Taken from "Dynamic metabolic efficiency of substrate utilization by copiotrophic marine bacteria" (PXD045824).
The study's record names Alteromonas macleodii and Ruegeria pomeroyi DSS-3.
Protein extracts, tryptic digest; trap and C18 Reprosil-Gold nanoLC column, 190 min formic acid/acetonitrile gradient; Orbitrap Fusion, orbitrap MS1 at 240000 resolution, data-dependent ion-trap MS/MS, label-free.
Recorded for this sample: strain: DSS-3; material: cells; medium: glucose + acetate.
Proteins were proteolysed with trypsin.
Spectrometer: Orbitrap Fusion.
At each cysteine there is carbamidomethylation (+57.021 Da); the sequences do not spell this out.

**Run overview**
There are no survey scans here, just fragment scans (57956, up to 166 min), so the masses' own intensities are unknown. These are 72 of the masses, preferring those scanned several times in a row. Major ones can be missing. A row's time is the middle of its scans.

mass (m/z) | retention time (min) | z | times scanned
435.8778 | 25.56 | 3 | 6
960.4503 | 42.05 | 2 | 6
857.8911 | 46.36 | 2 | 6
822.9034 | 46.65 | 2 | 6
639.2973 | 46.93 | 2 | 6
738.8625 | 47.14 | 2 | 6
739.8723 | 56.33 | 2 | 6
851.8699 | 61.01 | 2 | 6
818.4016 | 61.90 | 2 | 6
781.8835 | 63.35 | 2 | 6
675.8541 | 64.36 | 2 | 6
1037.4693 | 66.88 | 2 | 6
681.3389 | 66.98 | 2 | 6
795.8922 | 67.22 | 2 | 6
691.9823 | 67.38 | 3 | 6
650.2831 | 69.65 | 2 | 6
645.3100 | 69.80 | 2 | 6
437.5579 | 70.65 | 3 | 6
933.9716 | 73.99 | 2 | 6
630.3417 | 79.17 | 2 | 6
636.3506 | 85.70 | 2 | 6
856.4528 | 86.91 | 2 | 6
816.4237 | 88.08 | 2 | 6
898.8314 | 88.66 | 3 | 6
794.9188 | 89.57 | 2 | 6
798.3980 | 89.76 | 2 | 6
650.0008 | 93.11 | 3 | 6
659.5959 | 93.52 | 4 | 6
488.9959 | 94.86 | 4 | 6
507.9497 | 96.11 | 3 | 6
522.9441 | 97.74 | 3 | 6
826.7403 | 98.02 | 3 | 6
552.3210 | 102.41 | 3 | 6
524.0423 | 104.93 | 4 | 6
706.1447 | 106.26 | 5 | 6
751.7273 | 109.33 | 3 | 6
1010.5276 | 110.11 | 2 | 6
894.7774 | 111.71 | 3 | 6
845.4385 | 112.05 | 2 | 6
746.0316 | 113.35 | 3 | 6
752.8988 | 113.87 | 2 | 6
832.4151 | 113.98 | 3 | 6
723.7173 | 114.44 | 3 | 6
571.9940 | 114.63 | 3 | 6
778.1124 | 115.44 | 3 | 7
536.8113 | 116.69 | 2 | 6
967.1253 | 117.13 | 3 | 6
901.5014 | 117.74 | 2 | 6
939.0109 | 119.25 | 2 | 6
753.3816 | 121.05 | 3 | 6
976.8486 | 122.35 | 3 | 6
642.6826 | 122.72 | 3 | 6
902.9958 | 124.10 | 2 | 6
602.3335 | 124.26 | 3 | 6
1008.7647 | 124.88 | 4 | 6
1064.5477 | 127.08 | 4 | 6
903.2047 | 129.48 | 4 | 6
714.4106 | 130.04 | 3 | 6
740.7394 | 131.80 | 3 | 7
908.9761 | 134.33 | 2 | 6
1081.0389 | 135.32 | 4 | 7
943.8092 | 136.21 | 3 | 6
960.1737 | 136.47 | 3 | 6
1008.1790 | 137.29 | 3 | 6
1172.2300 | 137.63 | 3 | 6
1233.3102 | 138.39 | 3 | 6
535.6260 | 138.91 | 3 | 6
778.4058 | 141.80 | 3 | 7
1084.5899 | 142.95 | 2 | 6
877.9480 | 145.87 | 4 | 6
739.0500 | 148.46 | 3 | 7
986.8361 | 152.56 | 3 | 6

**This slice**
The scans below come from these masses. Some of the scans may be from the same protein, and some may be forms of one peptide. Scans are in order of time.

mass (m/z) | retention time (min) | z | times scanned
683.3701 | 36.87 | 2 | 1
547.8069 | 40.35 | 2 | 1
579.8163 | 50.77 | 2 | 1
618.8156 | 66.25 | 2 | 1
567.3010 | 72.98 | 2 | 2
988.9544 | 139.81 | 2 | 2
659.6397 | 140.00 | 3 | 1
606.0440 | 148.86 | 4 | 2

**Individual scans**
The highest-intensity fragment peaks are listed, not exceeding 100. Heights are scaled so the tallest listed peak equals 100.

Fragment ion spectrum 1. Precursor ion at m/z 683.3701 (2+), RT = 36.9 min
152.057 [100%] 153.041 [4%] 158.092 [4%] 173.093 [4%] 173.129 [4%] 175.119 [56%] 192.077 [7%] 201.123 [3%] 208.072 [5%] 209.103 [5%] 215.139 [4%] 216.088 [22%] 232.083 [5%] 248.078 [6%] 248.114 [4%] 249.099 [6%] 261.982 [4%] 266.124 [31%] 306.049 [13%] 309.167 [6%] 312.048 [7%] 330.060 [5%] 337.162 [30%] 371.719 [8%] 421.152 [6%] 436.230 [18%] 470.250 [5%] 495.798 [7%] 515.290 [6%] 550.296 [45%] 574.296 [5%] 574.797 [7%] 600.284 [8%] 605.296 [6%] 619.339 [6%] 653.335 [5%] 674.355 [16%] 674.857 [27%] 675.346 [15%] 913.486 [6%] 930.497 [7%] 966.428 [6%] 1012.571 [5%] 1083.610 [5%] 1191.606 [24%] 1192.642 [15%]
Candidate: AGHAVTVLGNRDR
Probability: 0.90
From: 6-phosphogluconate dehydrogenase domain protein (SPO2428, Q5LQR0)
Annotated peaks:
m/z 175.119: y1
m/z 266.124: b3
m/z 337.162: b4
m/z 674.857: parent-17^2
m/z 1191.606: b12
m/z 436.230: b5
m/z 674.355: parent-18^2
m/z 600.284: y5-17
m/z 930.497: y8
m/z 515.290: y9^2
m/z 619.339: y11^2
m/z 309.167: a4
m/z 913.486: y8-17
m/z 1012.571: y9-17
m/z 209.103: int(HA)
m/z 1083.610: y10-17
m/z 158.092: y1-17
m/z 248.114: b3-18
m/z 173.129: int(VT-28)
m/z 201.123: int(VT)

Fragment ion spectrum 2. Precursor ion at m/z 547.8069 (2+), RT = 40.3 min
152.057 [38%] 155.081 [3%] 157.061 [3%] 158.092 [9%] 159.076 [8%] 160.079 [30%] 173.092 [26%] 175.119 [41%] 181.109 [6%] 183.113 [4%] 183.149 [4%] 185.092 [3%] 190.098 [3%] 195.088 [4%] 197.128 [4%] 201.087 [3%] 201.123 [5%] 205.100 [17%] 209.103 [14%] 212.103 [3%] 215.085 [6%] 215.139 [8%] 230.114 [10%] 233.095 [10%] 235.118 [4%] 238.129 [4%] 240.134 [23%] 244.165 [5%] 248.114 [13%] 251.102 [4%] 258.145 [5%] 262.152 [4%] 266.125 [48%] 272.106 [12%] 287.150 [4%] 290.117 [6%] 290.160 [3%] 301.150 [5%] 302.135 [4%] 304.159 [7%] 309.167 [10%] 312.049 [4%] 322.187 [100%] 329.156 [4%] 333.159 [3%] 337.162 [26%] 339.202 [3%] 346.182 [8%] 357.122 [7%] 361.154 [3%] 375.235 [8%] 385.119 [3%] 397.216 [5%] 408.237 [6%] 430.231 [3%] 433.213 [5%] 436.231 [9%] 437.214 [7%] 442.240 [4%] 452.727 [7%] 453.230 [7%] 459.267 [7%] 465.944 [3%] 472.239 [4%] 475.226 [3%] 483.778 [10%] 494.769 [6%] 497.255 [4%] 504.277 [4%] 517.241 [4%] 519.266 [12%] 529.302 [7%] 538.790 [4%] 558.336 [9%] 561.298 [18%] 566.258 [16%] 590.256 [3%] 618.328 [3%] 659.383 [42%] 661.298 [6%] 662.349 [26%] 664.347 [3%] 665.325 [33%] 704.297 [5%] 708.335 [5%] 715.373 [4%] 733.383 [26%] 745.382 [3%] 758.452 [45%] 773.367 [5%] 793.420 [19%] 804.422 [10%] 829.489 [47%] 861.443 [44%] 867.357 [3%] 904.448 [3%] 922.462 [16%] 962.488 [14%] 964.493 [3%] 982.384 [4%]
Against scan 1, the neutral mass is about 271.13 Da lighter. Shared peaks include that scan's b3, b4, b5 and y1. Shifted by that mass, divided by the ion's charge: that scan's y8 to 659.383 (y6 here), y11^2 to 483.778 (y9^2 here).
Candidate: AGHAVTVLGNR
Probability: 0.99
From: 6-phosphogluconate dehydrogenase domain protein (SPO2428, Q5LQR0)
Annotated peaks:
m/z 266.125: b3
m/z 829.489: y8
m/z 758.452: y7
m/z 659.383: y6
m/z 175.119: y1
m/z 337.162: b4
m/z 248.114: b3-18
m/z 519.266: b6-18
m/z 309.167: a4
m/z 483.778: y9^2
m/z 158.092: y1-17
m/z 436.231: b5
m/z 558.336: y5
m/z 346.182: y3
m/z 459.267: y4
m/z 408.237: a5
m/z 442.240: y4-17
m/z 329.156: y3-17
m/z 238.129: a3
Probably mixed in: TAEKVEDFR (2+), giving b2 173.092, b3 302.135, y2 322.187, b4 430.231, y3 437.214, b5 529.302, y4 566.258, y5 665.325, b7 773.367, y6 793.420, y7 922.462

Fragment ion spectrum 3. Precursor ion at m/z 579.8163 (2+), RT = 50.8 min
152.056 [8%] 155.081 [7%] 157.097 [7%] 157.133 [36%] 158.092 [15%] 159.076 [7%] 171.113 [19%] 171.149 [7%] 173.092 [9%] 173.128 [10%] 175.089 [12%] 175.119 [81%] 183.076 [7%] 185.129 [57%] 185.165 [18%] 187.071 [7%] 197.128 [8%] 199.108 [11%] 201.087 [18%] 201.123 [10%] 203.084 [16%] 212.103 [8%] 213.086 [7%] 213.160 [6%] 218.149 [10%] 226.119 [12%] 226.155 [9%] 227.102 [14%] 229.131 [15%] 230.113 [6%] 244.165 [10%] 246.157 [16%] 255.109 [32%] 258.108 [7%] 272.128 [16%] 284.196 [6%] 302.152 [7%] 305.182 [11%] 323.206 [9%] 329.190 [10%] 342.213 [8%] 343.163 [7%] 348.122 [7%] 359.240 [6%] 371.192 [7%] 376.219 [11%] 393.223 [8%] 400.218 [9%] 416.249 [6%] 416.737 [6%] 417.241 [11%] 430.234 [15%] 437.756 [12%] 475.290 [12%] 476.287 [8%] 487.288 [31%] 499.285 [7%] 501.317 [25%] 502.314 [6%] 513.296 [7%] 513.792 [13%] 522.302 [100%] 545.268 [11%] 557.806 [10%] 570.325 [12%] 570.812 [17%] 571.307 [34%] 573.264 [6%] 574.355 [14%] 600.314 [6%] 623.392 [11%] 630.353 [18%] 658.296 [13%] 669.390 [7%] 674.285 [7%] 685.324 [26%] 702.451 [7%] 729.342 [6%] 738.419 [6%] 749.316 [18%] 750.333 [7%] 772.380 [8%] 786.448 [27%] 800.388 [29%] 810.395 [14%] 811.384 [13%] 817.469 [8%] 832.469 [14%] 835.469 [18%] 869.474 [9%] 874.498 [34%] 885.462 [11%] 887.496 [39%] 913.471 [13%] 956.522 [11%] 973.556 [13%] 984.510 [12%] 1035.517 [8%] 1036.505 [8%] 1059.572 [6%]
Candidate: DRTGVEAALAR
Probability: 0.99
From: 6-phosphogluconate dehydrogenase domain protein (SPO2428, Q5LQR0)
Annotated peaks:
m/z 522.302: y10^2
m/z 175.119: y1
m/z 887.496: y9
m/z 571.307: parent-17^2
m/z 255.109: b2-17
m/z 800.388: b8
m/z 786.448: y8
m/z 501.317: y5
m/z 630.353: y6
m/z 570.812: parent-18^2
m/z 246.157: y2
m/z 229.131: y2-17
m/z 158.092: y1-17
m/z 513.792: y10-17^2
m/z 913.471: b9
m/z 984.510: b10
m/z 956.522: a10
m/z 869.474: y9-18
m/z 342.213: y3-17
m/z 513.296: y10-18^2
m/z 371.192: int(VEAA)
m/z 729.342: b7
m/z 359.240: y3
Probably mixed in: LAVGDKVVASAK (2+), giving b2 185.129, y2 218.149, b3 284.196, y3 305.182, y4 376.219, y5 475.290, y6 574.355, y7 702.451, y9 874.498

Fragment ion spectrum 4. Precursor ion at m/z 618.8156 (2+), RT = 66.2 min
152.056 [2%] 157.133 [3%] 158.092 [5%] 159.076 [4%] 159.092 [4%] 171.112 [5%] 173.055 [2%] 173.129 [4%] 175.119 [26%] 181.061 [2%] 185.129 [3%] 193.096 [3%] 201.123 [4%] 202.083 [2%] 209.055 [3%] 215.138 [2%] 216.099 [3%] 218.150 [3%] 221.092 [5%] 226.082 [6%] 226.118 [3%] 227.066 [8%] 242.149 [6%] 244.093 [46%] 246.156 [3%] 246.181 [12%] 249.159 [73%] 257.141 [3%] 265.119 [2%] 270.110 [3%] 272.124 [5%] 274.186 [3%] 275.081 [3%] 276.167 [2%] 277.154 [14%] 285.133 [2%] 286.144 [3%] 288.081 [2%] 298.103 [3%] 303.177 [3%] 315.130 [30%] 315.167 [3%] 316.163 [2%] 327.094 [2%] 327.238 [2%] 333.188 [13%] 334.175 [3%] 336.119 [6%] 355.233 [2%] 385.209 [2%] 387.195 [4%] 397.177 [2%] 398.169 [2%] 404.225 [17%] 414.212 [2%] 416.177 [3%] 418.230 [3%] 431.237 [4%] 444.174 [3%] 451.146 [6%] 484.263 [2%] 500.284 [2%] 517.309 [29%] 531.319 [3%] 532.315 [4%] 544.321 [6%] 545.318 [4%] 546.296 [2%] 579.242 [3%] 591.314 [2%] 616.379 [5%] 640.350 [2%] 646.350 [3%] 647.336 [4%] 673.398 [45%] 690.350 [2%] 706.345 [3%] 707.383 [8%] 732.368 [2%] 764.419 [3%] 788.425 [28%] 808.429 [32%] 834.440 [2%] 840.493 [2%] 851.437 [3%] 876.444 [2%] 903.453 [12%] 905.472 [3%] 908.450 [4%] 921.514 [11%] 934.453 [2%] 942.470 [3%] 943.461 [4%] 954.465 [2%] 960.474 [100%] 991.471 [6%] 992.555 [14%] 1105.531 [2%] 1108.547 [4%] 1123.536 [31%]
Candidate: IYGDDGVLAGTR
Probability: 0.99
From: 6-phosphogluconate dehydrogenase domain protein (SPO2428, Q5LQR0)
Annotated peaks:
m/z 960.474: y10
m/z 249.159: a2
m/z 673.398: y7
m/z 1123.536: y11
m/z 517.309: y5
m/z 788.425: y8
m/z 175.119: y1
m/z 404.225: y4
m/z 277.154: b2
m/z 333.188: y3
m/z 903.453: y9
m/z 336.119: int(YGD)
m/z 242.149: int(LAG)
m/z 451.146: int(YGDD)
m/z 221.092: int(YG)
m/z 158.092: y1-17
m/z 272.124: int(DGV)
m/z 616.379: y6
m/z 159.076: int(GT)
m/z 387.195: y4-17
m/z 942.470: y10-18
m/z 193.096: int(YG-28)
m/z 334.175: b3
m/z 185.129: int(LA)
m/z 157.133: int(LA-28)
m/z 316.163: b3-18
m/z 500.284: y5-17
m/z 1105.531: y11-18
m/z 385.209: int(DGVL)
m/z 276.167: y2
m/z 288.081: int(GDD)
m/z 173.055: int(GD)
Probably mixed in: DQAITYLQQR (2+), giving b2 244.093, y2 303.177, b3 315.130, y3 431.237, y4 544.321, y5 707.383, y6 808.429, y7 921.514, y8 992.555

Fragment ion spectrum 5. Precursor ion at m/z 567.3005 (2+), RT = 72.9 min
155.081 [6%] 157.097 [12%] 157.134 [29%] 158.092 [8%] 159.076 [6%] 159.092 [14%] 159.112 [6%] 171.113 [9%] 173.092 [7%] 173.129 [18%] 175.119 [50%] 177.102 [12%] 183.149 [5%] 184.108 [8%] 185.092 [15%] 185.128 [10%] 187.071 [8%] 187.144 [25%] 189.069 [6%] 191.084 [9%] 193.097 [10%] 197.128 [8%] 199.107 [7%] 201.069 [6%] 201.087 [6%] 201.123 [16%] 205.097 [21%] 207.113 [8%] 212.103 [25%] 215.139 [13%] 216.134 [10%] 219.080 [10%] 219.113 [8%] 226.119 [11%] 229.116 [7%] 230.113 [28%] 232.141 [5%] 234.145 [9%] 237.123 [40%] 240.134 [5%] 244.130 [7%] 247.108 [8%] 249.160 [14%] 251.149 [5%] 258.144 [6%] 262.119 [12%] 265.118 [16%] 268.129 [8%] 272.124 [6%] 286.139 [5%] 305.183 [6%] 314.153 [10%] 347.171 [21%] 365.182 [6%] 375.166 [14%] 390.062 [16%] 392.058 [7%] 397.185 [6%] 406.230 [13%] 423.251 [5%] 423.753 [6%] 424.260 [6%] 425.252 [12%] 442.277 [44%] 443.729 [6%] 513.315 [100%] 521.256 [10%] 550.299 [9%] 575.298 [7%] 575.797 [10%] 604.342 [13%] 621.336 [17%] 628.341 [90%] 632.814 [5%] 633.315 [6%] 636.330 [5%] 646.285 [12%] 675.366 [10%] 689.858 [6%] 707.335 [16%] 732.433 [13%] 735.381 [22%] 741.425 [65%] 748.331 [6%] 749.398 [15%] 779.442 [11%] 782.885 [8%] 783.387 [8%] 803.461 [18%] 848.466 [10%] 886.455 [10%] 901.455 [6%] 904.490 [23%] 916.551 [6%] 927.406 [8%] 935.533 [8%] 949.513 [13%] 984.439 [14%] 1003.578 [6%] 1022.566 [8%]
Candidate: GATYLDAPLGR
Probability: 0.99
From: 6-phosphogluconate dehydrogenase domain protein (SPO2428, Q5LQR0)
Annotated peaks:
m/z 513.315: y5
m/z 628.341: y6
m/z 741.425: y7
m/z 175.119: y1
m/z 442.277: y4
m/z 230.113: b3
m/z 212.103: b3-18
m/z 904.490: y8
m/z 375.166: b4-18
m/z 425.252: y4-17
m/z 158.092: y1-17
m/z 232.141: y2
Probably mixed in: FGGYWDTASK (2+), giving b2 205.097, y2 234.145, b3 262.119, y3 305.183, y4 406.230, y5 521.256, y6 707.335, y9 984.439

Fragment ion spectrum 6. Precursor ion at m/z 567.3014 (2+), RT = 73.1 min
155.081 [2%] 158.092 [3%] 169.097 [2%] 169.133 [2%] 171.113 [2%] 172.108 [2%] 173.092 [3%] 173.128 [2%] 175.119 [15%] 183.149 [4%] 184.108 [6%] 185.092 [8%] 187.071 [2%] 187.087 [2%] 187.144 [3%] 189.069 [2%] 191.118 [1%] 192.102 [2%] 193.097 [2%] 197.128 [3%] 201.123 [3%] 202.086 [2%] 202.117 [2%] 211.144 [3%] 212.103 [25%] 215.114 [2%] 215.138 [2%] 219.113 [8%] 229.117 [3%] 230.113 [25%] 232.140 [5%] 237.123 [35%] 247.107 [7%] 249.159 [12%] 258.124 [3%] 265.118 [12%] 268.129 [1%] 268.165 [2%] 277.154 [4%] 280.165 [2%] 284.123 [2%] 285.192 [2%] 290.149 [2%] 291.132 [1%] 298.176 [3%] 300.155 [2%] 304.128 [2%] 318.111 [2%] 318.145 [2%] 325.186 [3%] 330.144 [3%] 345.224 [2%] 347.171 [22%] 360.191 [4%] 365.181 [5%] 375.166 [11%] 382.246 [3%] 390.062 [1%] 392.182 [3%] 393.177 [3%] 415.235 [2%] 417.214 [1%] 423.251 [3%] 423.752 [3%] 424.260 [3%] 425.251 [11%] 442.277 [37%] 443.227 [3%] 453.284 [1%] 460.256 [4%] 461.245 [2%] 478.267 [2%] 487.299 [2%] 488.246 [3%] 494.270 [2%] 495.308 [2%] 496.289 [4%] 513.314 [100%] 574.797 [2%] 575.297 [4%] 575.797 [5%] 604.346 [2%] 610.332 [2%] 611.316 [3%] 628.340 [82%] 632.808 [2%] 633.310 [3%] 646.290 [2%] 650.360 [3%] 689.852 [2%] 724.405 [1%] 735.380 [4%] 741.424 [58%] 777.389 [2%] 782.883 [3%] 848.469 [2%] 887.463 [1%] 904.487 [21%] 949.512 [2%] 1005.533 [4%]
Same precursor as scan 5 and at about the same time. Recurring here: scan 5's b3, y1, y2, y4, y5, y6, y7 and y8.
Candidate: GATYLDAPLGR
Probability: 0.99
From: 6-phosphogluconate dehydrogenase domain protein (SPO2428, Q5LQR0)
Annotated peaks:
m/z 513.314: y5
m/z 628.340: y6
m/z 741.424: y7
m/z 442.277: y4
m/z 237.123: int(TY-28)
m/z 230.113: b3
m/z 212.103: b3-18
m/z 904.487: y8
m/z 175.119: y1
m/z 249.159: int(YL-28)
m/z 265.118: int(TY)
m/z 425.251: y4-17
m/z 375.166: b4-18
m/z 247.107: int(TY-18)
m/z 232.140: y2
m/z 365.181: a4
m/z 277.154: int(YL)
m/z 183.149: int(PL-28)
m/z 496.289: y5-17
m/z 1005.533: y9
m/z 392.182: int(YLD)
m/z 393.177: b4
m/z 211.144: int(PL)
m/z 158.092: y1-17
m/z 611.316: y6-17
m/z 229.117: int(LD)
m/z 201.123: int(LD-28)
m/z 488.246: b5-18
m/z 173.092: int(AT)
m/z 187.071: int(DA)
m/z 202.117: a3
m/z 284.123: int(DAP)
m/z 345.224: y3
m/z 494.270: y9-18^2
m/z 171.113: int(LG)
m/z 215.114: y2-17
m/z 169.097: int(AP)
m/z 268.165: int(PLG)
m/z 155.081: int(AT-18)
m/z 610.332: y6-18
m/z 300.155: int(LDA)
m/z 724.405: y7-17
m/z 887.463: y8-17

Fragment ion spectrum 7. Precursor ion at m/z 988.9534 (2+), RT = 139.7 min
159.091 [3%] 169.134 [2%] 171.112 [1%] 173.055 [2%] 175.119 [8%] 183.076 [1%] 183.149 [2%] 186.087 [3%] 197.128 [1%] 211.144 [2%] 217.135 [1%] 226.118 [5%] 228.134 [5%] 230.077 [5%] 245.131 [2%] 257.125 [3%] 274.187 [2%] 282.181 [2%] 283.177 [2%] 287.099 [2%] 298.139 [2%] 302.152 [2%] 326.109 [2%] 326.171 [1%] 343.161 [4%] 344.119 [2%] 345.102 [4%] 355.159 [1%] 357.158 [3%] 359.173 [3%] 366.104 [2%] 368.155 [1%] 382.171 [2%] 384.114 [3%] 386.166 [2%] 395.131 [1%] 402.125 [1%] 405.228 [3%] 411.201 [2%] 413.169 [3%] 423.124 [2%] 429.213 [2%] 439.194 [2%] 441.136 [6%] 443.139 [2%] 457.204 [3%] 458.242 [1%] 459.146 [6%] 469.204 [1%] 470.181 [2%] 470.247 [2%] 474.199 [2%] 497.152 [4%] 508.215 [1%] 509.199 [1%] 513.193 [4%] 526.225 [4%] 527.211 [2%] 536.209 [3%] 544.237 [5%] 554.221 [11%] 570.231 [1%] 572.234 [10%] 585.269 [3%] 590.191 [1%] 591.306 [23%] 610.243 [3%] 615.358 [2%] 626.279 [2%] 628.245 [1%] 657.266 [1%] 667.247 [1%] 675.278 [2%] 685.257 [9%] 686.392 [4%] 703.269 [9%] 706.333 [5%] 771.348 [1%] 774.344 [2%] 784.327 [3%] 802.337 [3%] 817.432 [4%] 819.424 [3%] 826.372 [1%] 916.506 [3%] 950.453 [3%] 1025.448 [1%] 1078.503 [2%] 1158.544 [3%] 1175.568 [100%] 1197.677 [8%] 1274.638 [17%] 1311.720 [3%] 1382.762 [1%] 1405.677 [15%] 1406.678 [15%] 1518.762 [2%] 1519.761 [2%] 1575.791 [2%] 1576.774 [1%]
Candidate: DGGDGGLMVPQMIDWMVR
Probability: 0.99
From: 6-phosphogluconate dehydrogenase domain protein (SPO2428, Q5LQR0)
Annotated peaks:
m/z 1175.568: y9
m/z 591.306: y4
m/z 1274.638: y10
m/z 1406.678: y11 13C
m/z 1405.677: y11
m/z 554.221: b7-18
m/z 572.234: b7
m/z 703.269: b8
m/z 685.257: b8-18
m/z 175.119: y1
m/z 441.136: b6-18
m/z 459.146: b6
m/z 544.237: a7
m/z 230.077: b3
m/z 228.134: int(GGL)
m/z 706.333: y5
m/z 226.118: int(PQ)
m/z 343.161: int(DGGL)
m/z 345.102: b4
m/z 784.327: b9-18
m/z 950.453: y7
m/z 159.091: Imm-W
m/z 585.269: int(PQMID)
m/z 819.424: y6
m/z 802.337: b9
m/z 357.158: int(PQM)
m/z 384.114: b5-18
m/z 405.228: y3
m/z 359.173: int(GGLM)
m/z 1158.544: y9-17
m/z 675.278: a8
m/z 1519.761: y12 13C
m/z 1518.762: y12
m/z 274.187: y2
m/z 245.131: int(LM)
m/z 287.099: int(GGDG)
m/z 774.344: a9
m/z 173.055: b2
m/z 1575.791: y13
m/z 169.134: int(VP-28)
m/z 302.152: int(GLM)
m/z 171.112: int(GL)
m/z 197.128: int(VP)
m/z 402.125: b5
m/z 217.135: int(LM-28)
m/z 771.348: int(PQMIDW)
Probably mixed in: EAGQPVEAENWMVAAANPLAVMAGGNVLR (3+), giving b4 386.166, y6 615.358, y7 686.392, y8 817.432, y9 916.506, b10 1025.448, y12 1197.677, y13 1311.720, y14 1382.762

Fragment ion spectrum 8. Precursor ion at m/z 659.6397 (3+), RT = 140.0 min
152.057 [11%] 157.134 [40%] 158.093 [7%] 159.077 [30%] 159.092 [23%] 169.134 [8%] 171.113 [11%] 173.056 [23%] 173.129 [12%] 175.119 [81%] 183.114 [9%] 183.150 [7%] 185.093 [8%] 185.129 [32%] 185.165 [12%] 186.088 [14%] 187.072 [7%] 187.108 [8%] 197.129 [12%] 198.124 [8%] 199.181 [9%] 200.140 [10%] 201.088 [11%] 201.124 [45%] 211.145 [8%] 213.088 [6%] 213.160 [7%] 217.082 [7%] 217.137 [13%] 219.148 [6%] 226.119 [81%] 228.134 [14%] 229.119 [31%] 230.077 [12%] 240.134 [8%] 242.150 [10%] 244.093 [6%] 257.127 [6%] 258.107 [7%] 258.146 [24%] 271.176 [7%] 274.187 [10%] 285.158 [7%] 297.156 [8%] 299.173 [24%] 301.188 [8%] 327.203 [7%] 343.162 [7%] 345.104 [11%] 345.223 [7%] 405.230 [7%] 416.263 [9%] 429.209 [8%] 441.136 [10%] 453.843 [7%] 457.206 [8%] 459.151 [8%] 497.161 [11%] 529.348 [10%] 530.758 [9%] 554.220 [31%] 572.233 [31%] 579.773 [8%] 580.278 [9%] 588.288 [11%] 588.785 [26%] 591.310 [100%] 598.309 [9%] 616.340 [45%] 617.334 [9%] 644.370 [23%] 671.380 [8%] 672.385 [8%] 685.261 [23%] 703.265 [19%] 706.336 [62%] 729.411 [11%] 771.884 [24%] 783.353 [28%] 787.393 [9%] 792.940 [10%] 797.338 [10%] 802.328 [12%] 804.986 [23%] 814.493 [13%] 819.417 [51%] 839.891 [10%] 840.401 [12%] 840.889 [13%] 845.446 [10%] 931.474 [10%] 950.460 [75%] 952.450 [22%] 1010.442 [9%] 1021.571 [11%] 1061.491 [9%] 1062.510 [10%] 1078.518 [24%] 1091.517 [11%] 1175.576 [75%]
Same neutral mass as scan 7, in a different charge state and at about the same time. The peaks in common include scan 7's y1, y2, y3, y4, y5, y6, y7 and y9.
Candidate: DGGDGGLMVPQMIDWMVR
Probability: 0.99
From: 6-phosphogluconate dehydrogenase domain protein (SPO2428, Q5LQR0)
Annotated peaks:
m/z 591.310: y4
m/z 226.119: int(PQ)
m/z 175.119: y1
m/z 950.460: y7
m/z 1175.576: y9
m/z 706.336: y5
m/z 819.417: y6
m/z 201.124: int(ID-28)
m/z 229.119: int(ID)
m/z 554.220: b7-18
m/z 572.233: b7
m/z 1078.518: y8
m/z 159.092: Imm-W
m/z 685.261: b8-18
m/z 173.056: b2
m/z 703.265: b8
m/z 228.134: int(GGL)
m/z 197.129: int(VP)
m/z 230.077: b3
m/z 345.104: b4
m/z 588.288: y9^2
m/z 171.113: int(GL)
m/z 274.187: y2
m/z 441.136: b6-18
m/z 1061.491: y8-17
m/z 580.278: y9-17^2 13C
m/z 530.758: y8-18^2
m/z 459.151: b6
m/z 198.124: int(PQ-28)
m/z 579.773: y9-17^2
m/z 169.134: int(VP-28)
m/z 405.230: y3
m/z 158.093: y1-17
m/z 343.162: int(DGGL)

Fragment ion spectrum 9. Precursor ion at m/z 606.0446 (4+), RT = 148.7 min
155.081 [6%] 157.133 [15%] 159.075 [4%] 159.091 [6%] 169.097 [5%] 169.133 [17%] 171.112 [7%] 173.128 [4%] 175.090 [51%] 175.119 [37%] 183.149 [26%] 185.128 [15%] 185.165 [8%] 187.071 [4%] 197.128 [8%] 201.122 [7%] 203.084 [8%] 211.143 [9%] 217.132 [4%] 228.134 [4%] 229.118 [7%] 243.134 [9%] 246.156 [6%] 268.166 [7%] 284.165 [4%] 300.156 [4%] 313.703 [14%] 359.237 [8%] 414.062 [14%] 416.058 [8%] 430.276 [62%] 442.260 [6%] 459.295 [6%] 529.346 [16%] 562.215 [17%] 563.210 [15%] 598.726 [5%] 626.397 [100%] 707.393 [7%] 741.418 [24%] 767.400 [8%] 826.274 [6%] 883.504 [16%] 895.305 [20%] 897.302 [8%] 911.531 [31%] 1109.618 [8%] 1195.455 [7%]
Candidate: unidentified

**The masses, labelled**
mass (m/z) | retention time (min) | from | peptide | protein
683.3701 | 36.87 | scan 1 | AGHAVTVLGNRDR | 6-phosphogluconate dehydrogenase domain protein (Q5LQR0)
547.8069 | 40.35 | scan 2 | AGHAVTVLGNR | 6-phosphogluconate dehydrogenase domain protein (Q5LQR0)
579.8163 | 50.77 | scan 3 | DRTGVEAALAR | 6-phosphogluconate dehydrogenase domain protein (Q5LQR0)
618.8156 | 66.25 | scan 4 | IYGDDGVLAGTR | 6-phosphogluconate dehydrogenase domain protein (Q5LQR0)
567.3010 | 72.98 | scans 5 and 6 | GATYLDAPLGR | 6-phosphogluconate dehydrogenase domain protein (Q5LQR0)
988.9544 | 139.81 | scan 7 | DGGDGGLMVPQMIDWMVR | 6-phosphogluconate dehydrogenase domain protein (Q5LQR0)
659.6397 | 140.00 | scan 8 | DGGDGGLMVPQMIDWMVR | 6-phosphogluconate dehydrogenase domain protein (Q5LQR0)
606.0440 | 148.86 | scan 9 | unassigned | -

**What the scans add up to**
- Scans 1, 2, 3, 4, 5, 6, 7 and 8: 6 peptides of 6-phosphogluconate dehydrogenase domain protein (SPO2428, Q5LQR0). These scans cover residues 30-51, 83-94, 121-131 and 278-295 of its 302 residues.